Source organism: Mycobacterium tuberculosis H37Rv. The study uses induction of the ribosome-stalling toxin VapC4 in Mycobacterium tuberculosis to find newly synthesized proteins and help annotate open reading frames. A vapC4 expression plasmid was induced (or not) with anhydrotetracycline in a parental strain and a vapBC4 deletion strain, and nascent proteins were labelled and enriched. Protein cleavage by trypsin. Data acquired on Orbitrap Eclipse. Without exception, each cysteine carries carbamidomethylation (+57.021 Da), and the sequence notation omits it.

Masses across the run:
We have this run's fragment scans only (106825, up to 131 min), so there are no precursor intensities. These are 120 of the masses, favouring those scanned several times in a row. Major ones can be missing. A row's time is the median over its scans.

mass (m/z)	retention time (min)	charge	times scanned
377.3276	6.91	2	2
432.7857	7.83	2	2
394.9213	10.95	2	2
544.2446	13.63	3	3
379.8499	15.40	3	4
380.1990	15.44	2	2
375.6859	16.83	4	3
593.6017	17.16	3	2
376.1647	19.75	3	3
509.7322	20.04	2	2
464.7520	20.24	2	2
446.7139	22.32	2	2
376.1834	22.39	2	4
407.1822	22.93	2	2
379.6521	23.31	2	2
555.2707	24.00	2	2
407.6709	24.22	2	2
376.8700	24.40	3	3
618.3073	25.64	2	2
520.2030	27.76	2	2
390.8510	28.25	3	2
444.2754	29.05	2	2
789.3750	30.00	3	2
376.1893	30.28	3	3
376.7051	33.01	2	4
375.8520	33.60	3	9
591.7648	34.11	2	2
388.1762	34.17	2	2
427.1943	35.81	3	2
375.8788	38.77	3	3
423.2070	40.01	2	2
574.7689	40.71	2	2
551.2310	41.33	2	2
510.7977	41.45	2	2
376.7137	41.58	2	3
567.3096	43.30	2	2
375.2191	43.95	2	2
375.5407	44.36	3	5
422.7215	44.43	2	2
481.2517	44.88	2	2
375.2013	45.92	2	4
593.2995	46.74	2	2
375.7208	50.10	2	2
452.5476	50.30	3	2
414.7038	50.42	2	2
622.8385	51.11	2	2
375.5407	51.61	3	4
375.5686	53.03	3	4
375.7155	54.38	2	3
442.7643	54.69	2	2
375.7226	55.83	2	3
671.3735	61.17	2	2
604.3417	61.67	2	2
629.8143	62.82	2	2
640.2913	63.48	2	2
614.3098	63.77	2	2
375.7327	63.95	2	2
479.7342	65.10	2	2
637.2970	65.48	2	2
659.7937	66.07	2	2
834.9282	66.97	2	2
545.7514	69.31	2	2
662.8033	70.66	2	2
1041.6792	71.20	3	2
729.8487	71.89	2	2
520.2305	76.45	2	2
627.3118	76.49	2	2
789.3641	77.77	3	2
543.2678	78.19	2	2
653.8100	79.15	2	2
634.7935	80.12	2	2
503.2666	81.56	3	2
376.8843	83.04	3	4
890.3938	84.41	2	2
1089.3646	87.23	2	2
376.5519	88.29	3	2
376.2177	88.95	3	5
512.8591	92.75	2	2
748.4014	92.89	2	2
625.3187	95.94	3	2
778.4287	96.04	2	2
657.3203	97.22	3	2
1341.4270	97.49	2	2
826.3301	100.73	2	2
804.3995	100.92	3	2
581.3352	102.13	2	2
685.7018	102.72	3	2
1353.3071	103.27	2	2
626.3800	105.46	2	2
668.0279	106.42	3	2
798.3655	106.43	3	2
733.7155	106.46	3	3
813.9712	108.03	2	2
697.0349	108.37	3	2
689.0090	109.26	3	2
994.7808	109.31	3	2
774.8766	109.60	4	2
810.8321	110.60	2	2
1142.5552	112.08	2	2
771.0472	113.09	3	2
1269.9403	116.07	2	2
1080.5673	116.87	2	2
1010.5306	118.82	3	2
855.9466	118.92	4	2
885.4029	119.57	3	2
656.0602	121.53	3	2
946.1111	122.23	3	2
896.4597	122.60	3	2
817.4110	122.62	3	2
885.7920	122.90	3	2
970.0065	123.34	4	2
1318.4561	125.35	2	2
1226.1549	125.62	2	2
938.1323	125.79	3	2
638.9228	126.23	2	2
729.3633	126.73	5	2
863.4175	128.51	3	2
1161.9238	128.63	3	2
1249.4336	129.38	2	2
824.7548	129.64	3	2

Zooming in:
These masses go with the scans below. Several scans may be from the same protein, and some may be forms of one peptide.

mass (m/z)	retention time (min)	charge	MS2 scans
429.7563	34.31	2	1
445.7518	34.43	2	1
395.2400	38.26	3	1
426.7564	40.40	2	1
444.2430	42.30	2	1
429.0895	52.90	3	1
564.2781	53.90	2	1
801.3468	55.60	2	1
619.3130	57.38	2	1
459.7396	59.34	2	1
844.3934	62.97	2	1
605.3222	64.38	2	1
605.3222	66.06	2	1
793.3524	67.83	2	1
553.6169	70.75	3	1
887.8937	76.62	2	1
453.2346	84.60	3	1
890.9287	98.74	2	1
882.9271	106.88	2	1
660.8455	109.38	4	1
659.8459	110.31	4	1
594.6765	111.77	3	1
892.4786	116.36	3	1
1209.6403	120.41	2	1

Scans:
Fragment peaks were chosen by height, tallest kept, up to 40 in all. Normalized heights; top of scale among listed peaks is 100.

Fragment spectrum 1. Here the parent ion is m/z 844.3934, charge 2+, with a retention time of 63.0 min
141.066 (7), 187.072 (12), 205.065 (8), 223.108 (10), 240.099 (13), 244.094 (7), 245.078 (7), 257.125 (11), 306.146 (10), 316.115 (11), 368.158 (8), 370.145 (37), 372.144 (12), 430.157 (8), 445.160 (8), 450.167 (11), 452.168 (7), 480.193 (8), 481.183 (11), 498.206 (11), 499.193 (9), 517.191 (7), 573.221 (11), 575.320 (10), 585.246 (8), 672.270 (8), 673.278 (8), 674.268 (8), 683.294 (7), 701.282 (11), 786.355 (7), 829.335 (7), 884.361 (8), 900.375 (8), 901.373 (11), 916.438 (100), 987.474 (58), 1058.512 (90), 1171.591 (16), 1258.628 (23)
Fragment ions: 575.320 (y(5)), 916.438 (y(8) +PED), 987.474 (y(9) +A), 1058.512 (y(10) +A), 1171.591 (y(11) +I), 1258.628 (y(12) +S), 187.072 (b(2) +AD), 244.094 (b(3) +G), 430.157 (b(5) +GE), 517.191 (b(6) +S), 683.294 (b(8)-H2O), 245.078 (internal-ED)
What it could be:
1) ADGGESIAAPEDELASR, probability 0.99
Protein: Uncharacterized HTH-type transcriptional regulator Rv1830 (Rv1830, P9WME5)

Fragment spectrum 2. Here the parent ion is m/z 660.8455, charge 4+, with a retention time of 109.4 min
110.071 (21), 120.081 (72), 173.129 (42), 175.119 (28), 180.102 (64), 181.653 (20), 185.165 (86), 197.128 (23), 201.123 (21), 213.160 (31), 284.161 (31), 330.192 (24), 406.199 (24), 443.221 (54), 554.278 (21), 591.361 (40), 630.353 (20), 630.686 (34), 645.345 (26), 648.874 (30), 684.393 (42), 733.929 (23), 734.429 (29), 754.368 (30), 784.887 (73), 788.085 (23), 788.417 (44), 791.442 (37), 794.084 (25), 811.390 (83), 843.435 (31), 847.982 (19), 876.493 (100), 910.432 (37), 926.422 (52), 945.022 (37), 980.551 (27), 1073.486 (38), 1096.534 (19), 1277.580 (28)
Fragment ions: 175.119 (y(1) +R), 591.361 (y(11)++), 648.874 (y(12)++ +D), 684.393 (y(13)++ +A), 733.929 (y(14)++ +V), 791.442 (y(15)++ +D), 847.982 (y(16)++ +L), 876.493 (y(17)++ +G), 945.022 (y(18)++ +H), 630.353 (y(18)+++), 980.551 (y(19)++ +A), 794.084 (y(22)+++ +ETW[Trp->Kynurenin]), 197.128 (b(2)-CH4SO), 110.071 (immonium H), 630.686 (y(18)+++ isotope), 734.429 (y(14)++ isotope)
What it could be:
1) LM[Oxidation]ETW[Trp->Kynurenin]AHGLDVADALGVIRPATQR, probability 0.35
Protein: Uncharacterized protein Rv0036c (Rv0036c, P9WM91), if the peptide is right

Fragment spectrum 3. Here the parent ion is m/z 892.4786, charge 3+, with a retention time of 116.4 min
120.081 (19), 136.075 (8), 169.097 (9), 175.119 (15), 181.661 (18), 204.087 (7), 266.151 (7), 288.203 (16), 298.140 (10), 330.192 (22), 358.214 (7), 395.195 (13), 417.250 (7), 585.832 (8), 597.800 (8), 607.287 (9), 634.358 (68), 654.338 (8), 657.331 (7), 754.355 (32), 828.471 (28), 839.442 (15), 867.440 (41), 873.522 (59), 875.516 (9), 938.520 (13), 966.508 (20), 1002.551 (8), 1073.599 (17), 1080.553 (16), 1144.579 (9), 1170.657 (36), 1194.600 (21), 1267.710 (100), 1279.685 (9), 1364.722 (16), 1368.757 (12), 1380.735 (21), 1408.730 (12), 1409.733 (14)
Fragment ions: 175.119 (y(1) +R), 288.203 (y(2) +L), 417.250 (y(3) +E), 873.522 (y(7)), 1073.599 (y(9) +AE), 1170.657 (y(10) +P), 585.832 (y(10)++), 1267.710 (y(11) +P), 634.358 (y(11)++), 1368.757 (y(12) +T), 607.287 (b(5)), 754.355 (b(6) +F), 867.440 (b(7) +I), 966.508 (b(8) +V), 1080.553 (b(9) +N), 1194.600 (b(10) +N), 597.800 (b(10)++), 654.338 (b(11)++ +L), 1408.730 (b(12) +T), 839.442 (a(7)), 1380.735 (a(12)), 169.097 (internal-PA), 266.151 (internal-PPA), 298.140 (internal-PAE), 358.214 (internal-PFL), 395.195 (internal-PPAE), 120.081 (immonium F), 136.075 (immonium Y), 1409.733 (b(12) isotope)
What it could be:
1) TRDYAFIVNNLTPPAEPFLVELR, probability 0.99
Protein: Uncharacterized protein Rv0036c (Rv0036c, P9WM91)

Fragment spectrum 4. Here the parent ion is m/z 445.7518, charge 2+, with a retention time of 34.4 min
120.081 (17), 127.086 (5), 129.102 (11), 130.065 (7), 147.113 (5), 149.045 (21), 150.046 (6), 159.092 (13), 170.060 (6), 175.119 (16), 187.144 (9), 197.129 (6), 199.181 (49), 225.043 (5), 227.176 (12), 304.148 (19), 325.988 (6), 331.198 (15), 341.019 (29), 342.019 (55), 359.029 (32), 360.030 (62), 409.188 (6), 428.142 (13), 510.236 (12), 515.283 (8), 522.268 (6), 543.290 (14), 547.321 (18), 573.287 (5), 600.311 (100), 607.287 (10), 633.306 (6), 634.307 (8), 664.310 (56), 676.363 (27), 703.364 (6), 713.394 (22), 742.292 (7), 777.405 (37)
Fragment ions: 175.119 (y(1) +R), 547.321 (y(5)), 676.363 (y(6) +E), 777.405 (y(7) +T), 197.129 (b(2)-H2O), 187.144 (a(2))
What it could be:
1) ITESTIAR, probability 0.90
Protein: Decaprenyl diphosphate synthase (uppS, P9WFF7)
Probable co-eluting peptide: ILGPTSM[Oxidation]R/2 at m/z 445.74, with 227.176 (b(2)), 409.188 (y(3)), 510.236 (y(4)), 607.287 (y(5)), 664.310 (y(6))

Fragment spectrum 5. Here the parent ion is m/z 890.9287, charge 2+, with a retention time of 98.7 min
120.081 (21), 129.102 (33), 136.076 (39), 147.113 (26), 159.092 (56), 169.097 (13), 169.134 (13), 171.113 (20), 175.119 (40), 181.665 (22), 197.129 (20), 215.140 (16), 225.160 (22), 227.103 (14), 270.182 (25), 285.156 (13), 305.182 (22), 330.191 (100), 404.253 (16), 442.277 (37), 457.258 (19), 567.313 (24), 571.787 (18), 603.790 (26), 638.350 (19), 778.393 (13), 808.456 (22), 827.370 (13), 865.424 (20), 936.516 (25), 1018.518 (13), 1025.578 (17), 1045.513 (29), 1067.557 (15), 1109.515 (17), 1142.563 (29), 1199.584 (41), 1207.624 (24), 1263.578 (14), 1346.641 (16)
Fragment ions: 175.119 (y(1) +R), 778.393 (y(8)), 865.424 (y(9) +S), 1109.515 (y(11) +PM[Oxidation]), 603.790 (y(12)++ +P), 1263.578 (y(13) +G), 1045.513 (y(11)-CH4SO), 1142.563 (y(12)-CH4SO), 571.787 (y(12)-CH4SO++), 1199.584 (y(13)-CH4SO), 120.081 (immonium F), 159.092 (immonium W)
What it could be:
1) LAWFGPPM[Oxidation]SAASMATAR, probability 0.90
Protein: Uncharacterized protein Rv0036c (Rv0036c, P9WM91)
Probable co-eluting peptide: IGVLGAGM[Oxidation]MGAGIAYVSAK/2 at m/z 891.47, with 147.113 (y(1)), 171.113 (b(2)), 270.182 (b(3)), 305.182 (y(3)), 404.253 (y(4)), 567.313 (y(5)), 808.456 (y(8)), 936.516 (y(10)), 1067.557 (y(11))

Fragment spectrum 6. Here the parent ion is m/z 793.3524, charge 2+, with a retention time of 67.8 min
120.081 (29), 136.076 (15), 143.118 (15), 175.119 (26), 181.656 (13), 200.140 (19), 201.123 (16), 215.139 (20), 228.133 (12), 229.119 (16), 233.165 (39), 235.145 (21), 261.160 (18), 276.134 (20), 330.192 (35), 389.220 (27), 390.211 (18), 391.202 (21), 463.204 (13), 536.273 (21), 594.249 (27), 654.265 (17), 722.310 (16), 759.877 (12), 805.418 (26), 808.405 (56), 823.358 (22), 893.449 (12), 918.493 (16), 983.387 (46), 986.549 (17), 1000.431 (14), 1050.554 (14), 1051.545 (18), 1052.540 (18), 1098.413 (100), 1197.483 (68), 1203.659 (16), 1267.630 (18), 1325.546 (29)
Fragment ions: 175.119 (y(1) +R), 463.204 (y(3) +CQ), 594.249 (y(4) +M), 722.310 (y(5) +Q), 823.358 (y(6) +T), 983.387 (y(7) +C), 1098.413 (y(8) +D), 1197.483 (y(9) +V), 1325.546 (y(10) +Q), 261.160 (b(2) +LF), 389.220 (b(3) +Q), 654.265 (y(10)-H2O++), 233.165 (a(2)), 200.140 (internal-QV-CO), 228.133 (internal-QV), 276.134 (internal-FQ), 120.081 (immonium F)
What it could be:
1) LFQVDCTQMCQR, probability 0.99
Protein: Uncharacterized protein (A4S10_01059, A0A066RVX7)

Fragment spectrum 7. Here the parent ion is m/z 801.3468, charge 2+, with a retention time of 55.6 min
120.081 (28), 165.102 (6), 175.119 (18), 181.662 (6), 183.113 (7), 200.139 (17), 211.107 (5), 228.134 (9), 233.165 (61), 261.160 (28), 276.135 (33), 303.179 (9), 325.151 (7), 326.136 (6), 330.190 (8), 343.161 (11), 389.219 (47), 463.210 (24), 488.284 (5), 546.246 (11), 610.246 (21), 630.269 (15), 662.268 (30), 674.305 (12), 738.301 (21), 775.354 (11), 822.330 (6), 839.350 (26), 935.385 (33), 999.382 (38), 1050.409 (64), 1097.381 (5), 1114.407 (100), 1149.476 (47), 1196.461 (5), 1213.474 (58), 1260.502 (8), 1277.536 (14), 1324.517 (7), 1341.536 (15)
Compared with scan 6, this peptide measures about 15.99 Da heavier. Recurring here: that scan's b(2), b(3), y(1) and y(3). Moved by the same mass: scan 6's y(4) to 610.246, y(5) to 738.301, y(6) to 839.350, y(7) to 999.382, y(8) to 1114.407.
Fragment ions: 175.119 (y(1) +R), 303.179 (y(2) +Q), 463.210 (y(3) +C), 610.246 (y(4) +M[Oxidation]), 738.301 (y(5) +Q), 839.350 (y(6) +T), 999.382 (y(7) +C), 1114.407 (y(8) +D), 1213.474 (y(9) +V), 1341.536 (y(10) +Q), 261.160 (b(2) +LF), 389.219 (b(3) +Q), 488.284 (b(4) +V), 546.246 (y(4)-CH4SO), 674.305 (y(5)-CH4SO), 775.354 (y(6)-CH4SO), 822.330 (y(6)-NH3), 935.385 (y(7)-CH4SO), 1050.409 (y(8)-CH4SO), 1097.381 (y(8)-NH3), 1149.476 (y(9)-CH4SO), 1196.461 (y(9)-NH3), 1277.536 (y(10)-CH4SO), 1324.517 (y(10)-NH3), 662.268 (y(10)-H2O++), 233.165 (a(2)), 200.139 (internal-QV-CO), 228.134 (internal-QV), 276.135 (internal-FQ), 343.161 (internal-QVD), 120.081 (immonium F)
What it could be:
1) LFQVDCTQM[Oxidation]CQR, probability 0.99
Protein: Uncharacterized protein (A4S10_01059, A0A066RVX7)

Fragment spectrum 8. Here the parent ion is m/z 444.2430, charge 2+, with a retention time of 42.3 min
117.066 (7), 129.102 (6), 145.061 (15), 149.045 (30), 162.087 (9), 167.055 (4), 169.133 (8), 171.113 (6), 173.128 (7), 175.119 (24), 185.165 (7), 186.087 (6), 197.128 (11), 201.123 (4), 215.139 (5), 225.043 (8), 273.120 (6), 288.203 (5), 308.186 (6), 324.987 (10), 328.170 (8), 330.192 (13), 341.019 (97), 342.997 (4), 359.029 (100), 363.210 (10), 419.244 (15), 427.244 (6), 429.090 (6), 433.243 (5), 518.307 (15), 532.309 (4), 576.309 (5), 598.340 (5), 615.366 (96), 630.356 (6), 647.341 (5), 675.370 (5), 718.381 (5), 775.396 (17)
Fragment ions: 175.119 (y(1) +R), 288.203 (y(2) +I), 419.244 (y(3) +M), 518.307 (y(4) +V), 615.366 (y(5) +P), 308.186 (y(5)++), 145.061 (b(2) +SG), 273.120 (b(3) +Q), 598.340 (y(5)-NH3), 117.066 (a(2)), 328.170 (internal-PVM)
What it could be:
1) SGQPVMIR, probability 0.99
Protein: Uncharacterized protein (A4S10_01059, A0A066RVX7)

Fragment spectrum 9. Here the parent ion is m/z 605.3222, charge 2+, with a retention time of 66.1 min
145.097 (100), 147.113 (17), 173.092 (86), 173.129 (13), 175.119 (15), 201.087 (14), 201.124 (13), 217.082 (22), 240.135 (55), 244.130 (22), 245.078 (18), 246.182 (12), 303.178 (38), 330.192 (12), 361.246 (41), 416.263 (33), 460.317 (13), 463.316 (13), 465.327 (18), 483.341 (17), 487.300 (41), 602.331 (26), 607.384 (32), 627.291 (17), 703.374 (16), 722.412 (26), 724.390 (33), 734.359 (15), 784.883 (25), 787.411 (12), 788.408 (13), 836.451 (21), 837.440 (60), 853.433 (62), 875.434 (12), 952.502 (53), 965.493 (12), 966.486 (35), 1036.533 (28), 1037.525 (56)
Fragment ions: 147.113 (y(1) +K), 246.182 (y(2) +V), 724.390 (y(6)), 853.433 (y(7) +E), 952.502 (y(8) +V), 240.135 (b(3)-H2O)
What it could be:
1) GTVVESYVEVK, probability 0.99
Protein: Toxin Rv0910 (Rv0910, P9WJ05)
Probable co-eluting peptide: TAAENDFVTLK/2 at m/z 604.81, with 173.092 (b(2)), 244.130 (b(3)), 361.246 (y(3)), 460.317 (y(4)), 607.384 (y(5)), 722.412 (y(6)), 836.451 (y(7)), 965.493 (y(8)), 1036.533 (y(9))

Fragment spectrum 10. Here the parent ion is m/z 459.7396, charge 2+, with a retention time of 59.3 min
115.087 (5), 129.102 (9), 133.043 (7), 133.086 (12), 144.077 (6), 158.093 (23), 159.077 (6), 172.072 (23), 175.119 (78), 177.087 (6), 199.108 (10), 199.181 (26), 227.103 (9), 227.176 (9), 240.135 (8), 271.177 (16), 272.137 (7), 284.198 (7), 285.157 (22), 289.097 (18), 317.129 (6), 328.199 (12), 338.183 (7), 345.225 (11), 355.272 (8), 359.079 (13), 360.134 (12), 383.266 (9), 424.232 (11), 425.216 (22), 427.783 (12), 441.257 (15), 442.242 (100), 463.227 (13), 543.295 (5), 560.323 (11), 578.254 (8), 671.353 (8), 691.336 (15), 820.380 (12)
Fragment ions: 177.087 (y(2) +AS), 227.176 (b(2) +LL), 284.198 (b(3) +G), 383.266 (b(4) +V), 543.295 (b(5) +C), 671.353 (b(6) +Q), 159.077 (y(2)-H2O), 199.181 (a(2)), 355.272 (a(4)), 133.043 (immonium C(cam))
What it could be:
1) LLGVCQAAS, probability 0.90
Protein: Uncharacterized protein (A4S10_01059, A0A066RVX7)

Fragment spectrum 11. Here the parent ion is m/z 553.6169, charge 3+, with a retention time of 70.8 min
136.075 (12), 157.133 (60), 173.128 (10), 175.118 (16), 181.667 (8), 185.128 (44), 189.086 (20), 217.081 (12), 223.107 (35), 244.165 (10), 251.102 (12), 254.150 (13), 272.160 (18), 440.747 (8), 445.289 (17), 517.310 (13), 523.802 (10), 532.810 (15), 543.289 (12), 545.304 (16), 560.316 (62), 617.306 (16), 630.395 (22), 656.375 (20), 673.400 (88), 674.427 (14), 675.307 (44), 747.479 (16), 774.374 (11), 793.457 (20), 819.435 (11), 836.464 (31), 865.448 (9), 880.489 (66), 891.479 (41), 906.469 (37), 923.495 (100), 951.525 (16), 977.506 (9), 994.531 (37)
Fragment ions: 175.118 (y(1) +R), 675.307 (y(6)), 774.374 (y(7) +V), 185.128 (b(2) +AL), 272.160 (b(3) +S), 254.150 (b(3)-H2O), 157.133 (a(2)), 244.165 (a(3))
What it could be:
1) ALSTLDVNAVGEDAQR, probability 0.90
Protein: Uncharacterized protein Rv0036c (Rv0036c, P9WM91)

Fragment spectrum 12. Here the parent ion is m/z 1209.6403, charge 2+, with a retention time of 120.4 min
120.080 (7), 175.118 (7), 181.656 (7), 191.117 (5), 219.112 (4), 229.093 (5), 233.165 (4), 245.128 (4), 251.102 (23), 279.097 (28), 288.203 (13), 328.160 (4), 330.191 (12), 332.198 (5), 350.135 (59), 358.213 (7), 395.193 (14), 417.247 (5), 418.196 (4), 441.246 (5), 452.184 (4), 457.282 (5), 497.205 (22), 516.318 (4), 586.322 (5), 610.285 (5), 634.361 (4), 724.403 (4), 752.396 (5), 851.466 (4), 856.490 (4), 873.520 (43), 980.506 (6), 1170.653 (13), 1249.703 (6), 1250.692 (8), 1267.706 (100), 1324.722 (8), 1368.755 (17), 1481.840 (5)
Against scan 3, the neutral mass is about 257.15 Da lighter. Shared peaks include scan 3's y(1), y(2), y(3), y(7), y(10), y(11), y(11)++ and y(12). Shifted by that mass: that scan's b(5) to 350.135 (b(3) here), b(6) to 497.205 (b(4) here), b(7) to 610.285 (b(5) here).
Fragment ions: 175.118 (y(1) +R), 288.203 (y(2) +L), 417.247 (y(3) +E), 516.318 (y(4) +V), 873.520 (y(7) +PFL), 1170.653 (y(10) +PAE), 1267.706 (y(11) +P), 634.361 (y(11)++), 1368.755 (y(12) +T), 1481.840 (y(13) +L), 279.097 (b(2) +DY), 350.135 (b(3) +A), 497.205 (b(4) +F), 610.285 (b(5) +I), 856.490 (y(7)-NH3), 1249.703 (y(11)-H2O), 1250.692 (y(11)-NH3), 251.102 (a(2)), 191.117 (internal-AF-CO), 219.112 (internal-AF), 229.093 (internal-NN), 245.128 (internal-PF), 328.160 (internal-VNN), 332.198 (internal-AFI), 358.213 (internal-PFL), 395.193 (internal-PPAE), 441.246 (internal-IVNN), 457.282 (internal-PFLV), 586.322 (internal-PFLVE), 120.080 (immonium F)
What it could be:
1) DYAFIVNNLTPPAEPFLVELR, probability 0.99
Protein: Uncharacterized protein Rv0036c (Rv0036c, P9WM91)

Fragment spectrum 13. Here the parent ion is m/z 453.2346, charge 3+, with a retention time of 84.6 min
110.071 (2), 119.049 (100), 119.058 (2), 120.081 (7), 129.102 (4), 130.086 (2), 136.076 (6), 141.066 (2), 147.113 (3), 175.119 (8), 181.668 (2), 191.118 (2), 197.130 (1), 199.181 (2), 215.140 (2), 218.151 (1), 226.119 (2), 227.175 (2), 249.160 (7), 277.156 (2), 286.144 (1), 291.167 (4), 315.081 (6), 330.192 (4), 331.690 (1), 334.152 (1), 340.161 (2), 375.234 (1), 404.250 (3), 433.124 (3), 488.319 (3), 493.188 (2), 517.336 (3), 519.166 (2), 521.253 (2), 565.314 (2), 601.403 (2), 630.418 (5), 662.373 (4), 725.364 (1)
Fragment ions: none made
What it could be: unknown

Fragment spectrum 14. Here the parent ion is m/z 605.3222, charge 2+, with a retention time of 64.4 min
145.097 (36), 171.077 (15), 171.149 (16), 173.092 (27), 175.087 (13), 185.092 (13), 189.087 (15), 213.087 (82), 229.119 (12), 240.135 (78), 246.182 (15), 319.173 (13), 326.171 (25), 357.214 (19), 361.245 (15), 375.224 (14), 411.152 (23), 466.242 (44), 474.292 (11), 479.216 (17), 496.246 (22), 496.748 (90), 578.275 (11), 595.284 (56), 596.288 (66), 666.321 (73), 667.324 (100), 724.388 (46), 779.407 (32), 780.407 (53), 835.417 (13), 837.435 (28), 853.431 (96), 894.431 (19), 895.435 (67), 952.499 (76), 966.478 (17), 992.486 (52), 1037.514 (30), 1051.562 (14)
The same precursor as scan 9, but 2 min earlier. The peaks in common include that scan's y(2), y(6), y(7) and y(8).
Fragment ions: 246.182 (y(2) +VK), 375.224 (y(3) +E), 474.292 (y(4) +V), 724.388 (y(6) +SY), 853.431 (y(7) +E), 952.499 (y(8) +V), 1051.562 (y(9) +V), 357.214 (b(4)), 835.417 (b(8)), 240.135 (b(3)-H2O), 479.216 (internal-VESY)
What it could be:
1) GTVVESYVEVK, probability 0.99
Protein: Toxin Rv0910 (Rv0910, P9WJ05)
Probable co-eluting peptide: ESPDLAEFSGR/2 at m/z 604.28, with 319.173 (y(3)), 466.242 (y(4)), 595.284 (y(5)), 666.321 (y(6)), 779.407 (y(7)), 894.431 (y(8))

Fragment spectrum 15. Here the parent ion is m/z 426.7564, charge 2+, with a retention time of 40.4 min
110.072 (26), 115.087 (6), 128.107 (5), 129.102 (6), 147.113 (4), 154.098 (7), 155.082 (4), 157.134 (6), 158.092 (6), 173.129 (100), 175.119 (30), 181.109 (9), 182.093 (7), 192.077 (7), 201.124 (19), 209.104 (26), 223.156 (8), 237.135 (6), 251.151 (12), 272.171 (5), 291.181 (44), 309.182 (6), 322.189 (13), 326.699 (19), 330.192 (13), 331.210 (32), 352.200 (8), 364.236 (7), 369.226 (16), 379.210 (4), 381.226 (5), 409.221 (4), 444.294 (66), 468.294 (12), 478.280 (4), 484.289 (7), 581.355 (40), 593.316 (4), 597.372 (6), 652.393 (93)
Fragment ions: 175.119 (y(1) +R), 331.210 (y(3) +GV), 444.294 (y(4) +L), 581.355 (y(5) +H), 291.181 (y(5)++), 652.393 (y(6) +A), 326.699 (y(6)++), 201.124 (b(2) +SI), 409.221 (b(4) +AH), 158.092 (y(1)-NH3), 173.129 (a(2)), 381.226 (a(4)), 181.109 (internal-AH-CO), 209.104 (internal-AH), 223.156 (internal-HL-CO), 251.151 (internal-HL), 322.189 (internal-IAH), 379.210 (internal-AHLG), 110.072 (immonium H)
What it could be:
1) SIAHLGVR, probability 0.99
Protein: Uncharacterized protein Rv0036c (Rv0036c, P9WM91)

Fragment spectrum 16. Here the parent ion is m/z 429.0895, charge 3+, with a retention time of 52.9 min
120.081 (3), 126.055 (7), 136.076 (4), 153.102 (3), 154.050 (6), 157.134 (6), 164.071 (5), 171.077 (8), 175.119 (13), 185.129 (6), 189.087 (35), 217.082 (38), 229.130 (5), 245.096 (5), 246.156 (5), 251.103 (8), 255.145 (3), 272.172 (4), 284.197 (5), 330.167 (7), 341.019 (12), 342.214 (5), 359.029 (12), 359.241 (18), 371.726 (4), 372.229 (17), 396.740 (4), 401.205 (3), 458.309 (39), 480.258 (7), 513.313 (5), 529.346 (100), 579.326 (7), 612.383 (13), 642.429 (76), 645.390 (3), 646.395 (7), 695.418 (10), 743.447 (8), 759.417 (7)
Fragment ions: none made
What it could be: no reliable match
A peptide near this m/z would explain some peaks: SEIAVIAR/2 at m/z 429.76, with 175.119 (y(1)), 217.082 (b(2)), 246.156 (y(2)), 330.167 (b(3)), 359.241 (y(3)), 401.205 (b(4)), 458.309 (y(4)), 529.346 (y(5)), 642.429 (y(6))

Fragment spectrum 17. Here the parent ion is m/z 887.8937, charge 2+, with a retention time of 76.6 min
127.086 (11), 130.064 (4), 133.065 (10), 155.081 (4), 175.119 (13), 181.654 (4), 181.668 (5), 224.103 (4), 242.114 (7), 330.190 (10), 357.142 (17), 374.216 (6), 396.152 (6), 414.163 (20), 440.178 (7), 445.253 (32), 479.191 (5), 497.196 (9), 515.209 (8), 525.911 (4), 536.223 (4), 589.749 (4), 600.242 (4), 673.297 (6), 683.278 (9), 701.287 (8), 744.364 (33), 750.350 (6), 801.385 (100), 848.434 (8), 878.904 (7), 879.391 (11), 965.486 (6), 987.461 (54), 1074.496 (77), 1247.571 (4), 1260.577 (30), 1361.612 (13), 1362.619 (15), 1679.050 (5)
Fragment ions: 175.119 (y(1) +R), 374.216 (y(3) +AQ), 445.253 (y(4) +A), 744.364 (y(7) +PSD), 801.385 (y(8) +G), 987.461 (y(9) +W), 1074.496 (y(10) +S), 1260.577 (y(11) +W), 1361.612 (y(12) +T), 155.081 (b(2) +GP), 242.114 (b(3) +S), 414.163 (b(5) +GD), 515.209 (b(6) +T), 701.287 (b(7) +W), 224.103 (b(3)-H2O), 396.152 (b(5)-H2O), 497.196 (b(6)-H2O), 683.278 (b(7)-H2O), 127.086 (a(2)), 673.297 (a(7)), 357.142 (internal-PSGD), 1362.619 (y(12) isotope)
What it could be:
1) GPSGDTWSWGPSDAAQR, probability 0.99
Protein: Uncharacterized protein Rv0036c (Rv0036c, P9WM91)

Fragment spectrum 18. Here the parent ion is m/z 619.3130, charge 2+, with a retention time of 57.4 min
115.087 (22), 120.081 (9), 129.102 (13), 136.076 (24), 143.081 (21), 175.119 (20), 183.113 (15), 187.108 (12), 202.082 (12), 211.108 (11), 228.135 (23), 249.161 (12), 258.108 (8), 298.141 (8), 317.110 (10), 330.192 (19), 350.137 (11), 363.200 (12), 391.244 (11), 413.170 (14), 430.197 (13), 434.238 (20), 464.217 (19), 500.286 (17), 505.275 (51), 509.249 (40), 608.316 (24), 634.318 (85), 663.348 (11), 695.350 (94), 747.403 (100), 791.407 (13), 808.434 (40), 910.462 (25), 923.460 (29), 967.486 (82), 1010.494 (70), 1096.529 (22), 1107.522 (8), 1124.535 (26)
Fragment ions: 175.119 (y(1) +R), 509.249 (y(4) +GNY), 608.316 (y(5) +V), 695.350 (y(6) +S), 808.434 (y(7) +I), 923.460 (y(8) +D), 1010.494 (y(9) +S), 1124.535 (y(10) +N), 228.135 (b(2) +IN), 430.197 (b(4) +SD), 791.407 (y(7)-NH3), 211.108 (b(2)-NH3), 298.141 (b(3)-NH3), 413.170 (b(4)-NH3), 187.108 (internal-SV), 202.082 (internal-NS), 317.110 (internal-NSD), 136.076 (immonium Y)
What it could be:
1) INSDISVGNYR, probability 0.99
Protein: Possible conserved membrane protein (Rv0412c, P96258)
Probable co-eluting peptide: AAEGYLEAATSR/2 at m/z 619.81, with 143.081 (b(2)), 363.200 (y(3)), 434.238 (y(4)), 505.275 (y(5)), 634.318 (y(6)), 747.403 (y(7)), 910.462 (y(8)), 967.486 (y(9)), 1096.529 (y(10))

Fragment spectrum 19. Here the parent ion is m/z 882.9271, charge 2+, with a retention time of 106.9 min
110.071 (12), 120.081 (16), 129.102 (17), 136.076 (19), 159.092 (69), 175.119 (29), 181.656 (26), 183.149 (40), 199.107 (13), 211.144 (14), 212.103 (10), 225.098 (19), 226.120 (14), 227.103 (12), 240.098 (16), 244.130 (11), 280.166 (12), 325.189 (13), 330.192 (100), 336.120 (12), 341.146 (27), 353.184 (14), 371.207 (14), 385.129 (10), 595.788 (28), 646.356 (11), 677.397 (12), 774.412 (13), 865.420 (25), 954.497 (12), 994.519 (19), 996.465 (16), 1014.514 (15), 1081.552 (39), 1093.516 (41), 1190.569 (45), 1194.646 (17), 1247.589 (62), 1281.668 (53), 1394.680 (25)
Compared with scan 5, the neutral mass is about 16.00 Da lighter. Shared peaks include that scan's y(1) and y(9). Moved by the same mass, divided by the ion's charge: that scan's y(11) to 1093.516, y(12)++ to 595.788, y(13) to 1247.589.
Fragment ions: 175.119 (y(1) +R), 865.420 (y(9)), 996.465 (y(10) +M), 1093.516 (y(11) +P), 1190.569 (y(12) +P), 595.788 (y(12)++), 1247.589 (y(13) +G), 371.207 (b(3) +LAW), 226.120 (internal-ATA-H2O), 244.130 (internal-ATA), 120.081 (immonium F), 159.092 (immonium W)
What it could be:
1) LAWFGPPMSAASMATAR, probability 0.90
Protein: Uncharacterized protein Rv0036c (Rv0036c, P9WM91)

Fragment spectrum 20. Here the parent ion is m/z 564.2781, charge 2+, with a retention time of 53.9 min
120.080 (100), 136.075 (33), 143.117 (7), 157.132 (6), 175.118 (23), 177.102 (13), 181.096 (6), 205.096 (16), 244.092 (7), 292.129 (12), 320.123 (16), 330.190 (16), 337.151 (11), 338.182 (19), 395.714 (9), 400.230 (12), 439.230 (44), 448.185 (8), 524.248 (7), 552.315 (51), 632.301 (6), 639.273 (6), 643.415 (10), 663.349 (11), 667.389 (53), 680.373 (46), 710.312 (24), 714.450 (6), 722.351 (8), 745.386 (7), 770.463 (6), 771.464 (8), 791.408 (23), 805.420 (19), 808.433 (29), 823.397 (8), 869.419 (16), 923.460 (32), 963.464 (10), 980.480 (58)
Fragment ions: 175.118 (y(1) +R), 338.182 (y(2) +Y), 439.230 (y(3) +T), 552.315 (y(4) +L), 680.373 (y(5) +Q), 808.433 (y(6) +Q), 923.460 (y(7) +D), 980.480 (y(8) +G), 205.096 (b(2) +FG), 320.123 (b(3) +D), 448.185 (b(4) +Q), 663.349 (y(5)-NH3), 791.408 (y(6)-NH3), 395.714 (y(6)-H2O++), 963.464 (y(8)-NH3), 177.102 (a(2)), 292.129 (a(3)), 244.092 (internal-DQ), 120.080 (immonium F), 136.075 (immonium Y)
What it could be:
1) FGDQQLTYR, probability 0.99
Protein: Medium/long-chain-fatty-acid--CoA ligase FadD6 (fadD6, O05307)
Probable co-eluting peptide: AAYIADYADR/2 at m/z 564.77, with 524.248 (y(4)), 639.273 (y(5)), 710.312 (y(6)), 823.397 (y(7))

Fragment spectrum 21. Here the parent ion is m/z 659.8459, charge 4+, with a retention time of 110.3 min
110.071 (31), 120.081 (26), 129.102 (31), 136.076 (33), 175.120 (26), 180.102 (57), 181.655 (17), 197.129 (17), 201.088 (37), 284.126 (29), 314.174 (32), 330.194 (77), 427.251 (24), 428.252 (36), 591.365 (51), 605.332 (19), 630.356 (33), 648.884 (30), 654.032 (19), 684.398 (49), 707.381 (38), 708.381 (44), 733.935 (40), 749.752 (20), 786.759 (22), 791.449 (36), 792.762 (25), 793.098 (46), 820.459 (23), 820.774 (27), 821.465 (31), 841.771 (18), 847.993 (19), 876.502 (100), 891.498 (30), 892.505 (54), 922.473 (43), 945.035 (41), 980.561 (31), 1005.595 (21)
Fragment ions: 175.120 (y(1) +R), 591.365 (y(11)++), 648.884 (y(12)++ +D), 684.398 (y(13)++ +A), 733.935 (y(14)++ +V), 791.449 (y(15)++ +D), 847.993 (y(16)++ +L), 876.502 (y(17)++ +G), 945.035 (y(18)++ +H), 630.356 (y(18)+++), 654.032 (y(19)+++ +A), 749.752 (y(21)+++ +TW), 792.762 (y(22)+++ +E), 841.771 (y(23)+++ +M[Oxidation]), 980.561 (y(9)-NH3), 197.129 (b(2)-CH4SO), 110.071 (immonium H), 793.098 (y(22)+++ isotope)
What it could be:
1) LM[Oxidation]ETWAHGLDVADALGVIRPATQR, probability 0.99
Protein: Uncharacterized protein Rv0036c (Rv0036c, P9WM91)

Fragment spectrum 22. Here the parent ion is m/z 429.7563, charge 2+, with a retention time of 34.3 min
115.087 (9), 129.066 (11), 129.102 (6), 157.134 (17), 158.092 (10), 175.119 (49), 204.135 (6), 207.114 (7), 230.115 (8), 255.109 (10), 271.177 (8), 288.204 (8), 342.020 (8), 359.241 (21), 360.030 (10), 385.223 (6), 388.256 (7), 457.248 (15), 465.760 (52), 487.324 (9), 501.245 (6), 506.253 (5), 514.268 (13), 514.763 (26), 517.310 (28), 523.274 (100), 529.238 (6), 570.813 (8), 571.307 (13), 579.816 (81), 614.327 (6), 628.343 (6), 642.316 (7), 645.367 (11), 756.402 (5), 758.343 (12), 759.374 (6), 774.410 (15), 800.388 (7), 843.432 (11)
Fragment ions: 204.135 (y(2) +GK), 388.256 (y(4) +AL), 487.324 (y(5) +V), 129.102 (y(1)-H2O), 115.087 (a(2))
What it could be:
1) AATQVALGK, probability 0.85
Protein: Possible conserved membrane protein (Rv0412c, P96258)
Probable co-eluting peptide: GAIDREQSAAIR/3 at m/z 429.57, with 129.066 (b(2)), 175.119 (y(1)), 288.204 (y(2)), 359.241 (y(3)), 517.310 (y(5)), 642.316 (b(6)), 645.367 (y(6)), 774.410 (y(7))

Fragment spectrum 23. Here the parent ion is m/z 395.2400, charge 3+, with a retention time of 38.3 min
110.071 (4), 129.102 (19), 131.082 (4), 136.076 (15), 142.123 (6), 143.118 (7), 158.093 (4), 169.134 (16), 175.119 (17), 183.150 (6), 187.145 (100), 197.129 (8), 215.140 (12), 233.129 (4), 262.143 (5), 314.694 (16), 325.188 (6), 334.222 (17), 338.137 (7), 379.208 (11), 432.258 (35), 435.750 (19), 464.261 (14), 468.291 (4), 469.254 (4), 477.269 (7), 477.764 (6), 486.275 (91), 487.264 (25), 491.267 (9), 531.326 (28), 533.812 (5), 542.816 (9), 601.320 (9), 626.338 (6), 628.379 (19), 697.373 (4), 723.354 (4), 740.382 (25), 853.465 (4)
Fragment ions: none made
What it could be: no reliable match

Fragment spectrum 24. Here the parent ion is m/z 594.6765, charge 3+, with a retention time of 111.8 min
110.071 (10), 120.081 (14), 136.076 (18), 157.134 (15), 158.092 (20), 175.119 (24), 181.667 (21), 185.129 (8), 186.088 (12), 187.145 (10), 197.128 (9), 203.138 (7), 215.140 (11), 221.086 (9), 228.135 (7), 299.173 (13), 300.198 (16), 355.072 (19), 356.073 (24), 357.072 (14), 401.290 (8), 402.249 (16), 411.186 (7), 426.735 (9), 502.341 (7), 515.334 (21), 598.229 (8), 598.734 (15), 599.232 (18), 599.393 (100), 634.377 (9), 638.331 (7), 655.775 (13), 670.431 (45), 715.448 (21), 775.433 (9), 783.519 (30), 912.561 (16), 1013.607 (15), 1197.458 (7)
Fragment ions: 175.119 (y(1) +R), 401.290 (y(3) +LL), 502.341 (y(4) +T), 599.393 (y(5) +P), 300.198 (y(5)++), 670.431 (y(6) +A), 783.519 (y(7) +L), 912.561 (y(8) +E), 1013.607 (y(9) +T), 186.088 (b(2) +NA), 299.173 (b(3) +I), 638.331 (b(7)-H2O), 158.092 (a(2)), 157.134 (internal-AI-CO), 185.129 (internal-AI), 187.145 (internal-TL-CO), 197.128 (internal-TL-H2O), 215.140 (internal-TL), 228.135 (internal-IN)
What it could be:
1) NAINAATLTELAPTLLR, probability 0.99
Protein: Probable enoyl-CoA hydratase EchA10 (Enoyl hydrase) (Unsaturated acyl-CoA hydratase) (Crotonase) (echA10, O06542)

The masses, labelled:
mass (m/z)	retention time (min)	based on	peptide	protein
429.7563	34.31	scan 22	AATQVALGK	Possible conserved membrane protein (P96258)
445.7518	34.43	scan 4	ITESTIAR	uppS
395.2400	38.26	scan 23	unknown	-
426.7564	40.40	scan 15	SIAHLGVR	Rv0036c
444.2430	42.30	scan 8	SGQPVMIR	Uncharacterized protein (A0A066RVX7)
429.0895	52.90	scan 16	unknown	-
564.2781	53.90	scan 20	FGDQQLTYR	fadD6
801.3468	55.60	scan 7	LFQVDCTQM[Oxidation]CQR	Uncharacterized protein (A0A066RVX7)
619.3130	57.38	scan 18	INSDISVGNYR	Possible conserved membrane protein (P96258)
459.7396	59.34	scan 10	LLGVCQAAS	Uncharacterized protein (A0A066RVX7)
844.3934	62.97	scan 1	ADGGESIAAPEDELASR	Rv1830
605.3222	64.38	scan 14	GTVVESYVEVK	Rv0910
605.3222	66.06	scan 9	GTVVESYVEVK	Rv0910
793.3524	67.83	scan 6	LFQVDCTQMCQR	Uncharacterized protein (A0A066RVX7)
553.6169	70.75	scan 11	ALSTLDVNAVGEDAQR	Rv0036c
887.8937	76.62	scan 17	GPSGDTWSWGPSDAAQR	Rv0036c
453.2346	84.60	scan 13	unknown	-
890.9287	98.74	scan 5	LAWFGPPM[Oxidation]SAASMATAR	Rv0036c
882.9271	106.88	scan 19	LAWFGPPMSAASMATAR	Rv0036c
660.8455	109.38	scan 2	LM[Oxidation]ETW[Trp->Kynurenin]AHGLDVADALGVIRPATQR (only a guess)	Rv0036c, if the peptide is right
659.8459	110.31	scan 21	LM[Oxidation]ETWAHGLDVADALGVIRPATQR	Rv0036c
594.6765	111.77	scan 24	NAINAATLTELAPTLLR	echA10
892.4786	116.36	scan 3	TRDYAFIVNNLTPPAEPFLVELR	Rv0036c
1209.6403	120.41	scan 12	DYAFIVNNLTPPAEPFLVELR	Rv0036c

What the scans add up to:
- Scans 3, 5, 11, 12, 15, 17, 19 and 21: 7 peptides of Uncharacterized protein Rv0036c (Rv0036c, P9WM91). These scans cover residues 119-159, 162-209 and 226-241 of its 257 residues. Scan 2 may belong here too.
- Scans 6, 7, 8 and 10: 3 peptides of Uncharacterized protein (A4S10_01059, A0A066RVX7). These scans cover residues 31-50 and 75-83 of its 83 residues.
- Scans 18 and 22: 2 peptides of Possible conserved membrane protein (Rv0412c, P96258). These scans cover residues 352-371 of its 439 residues.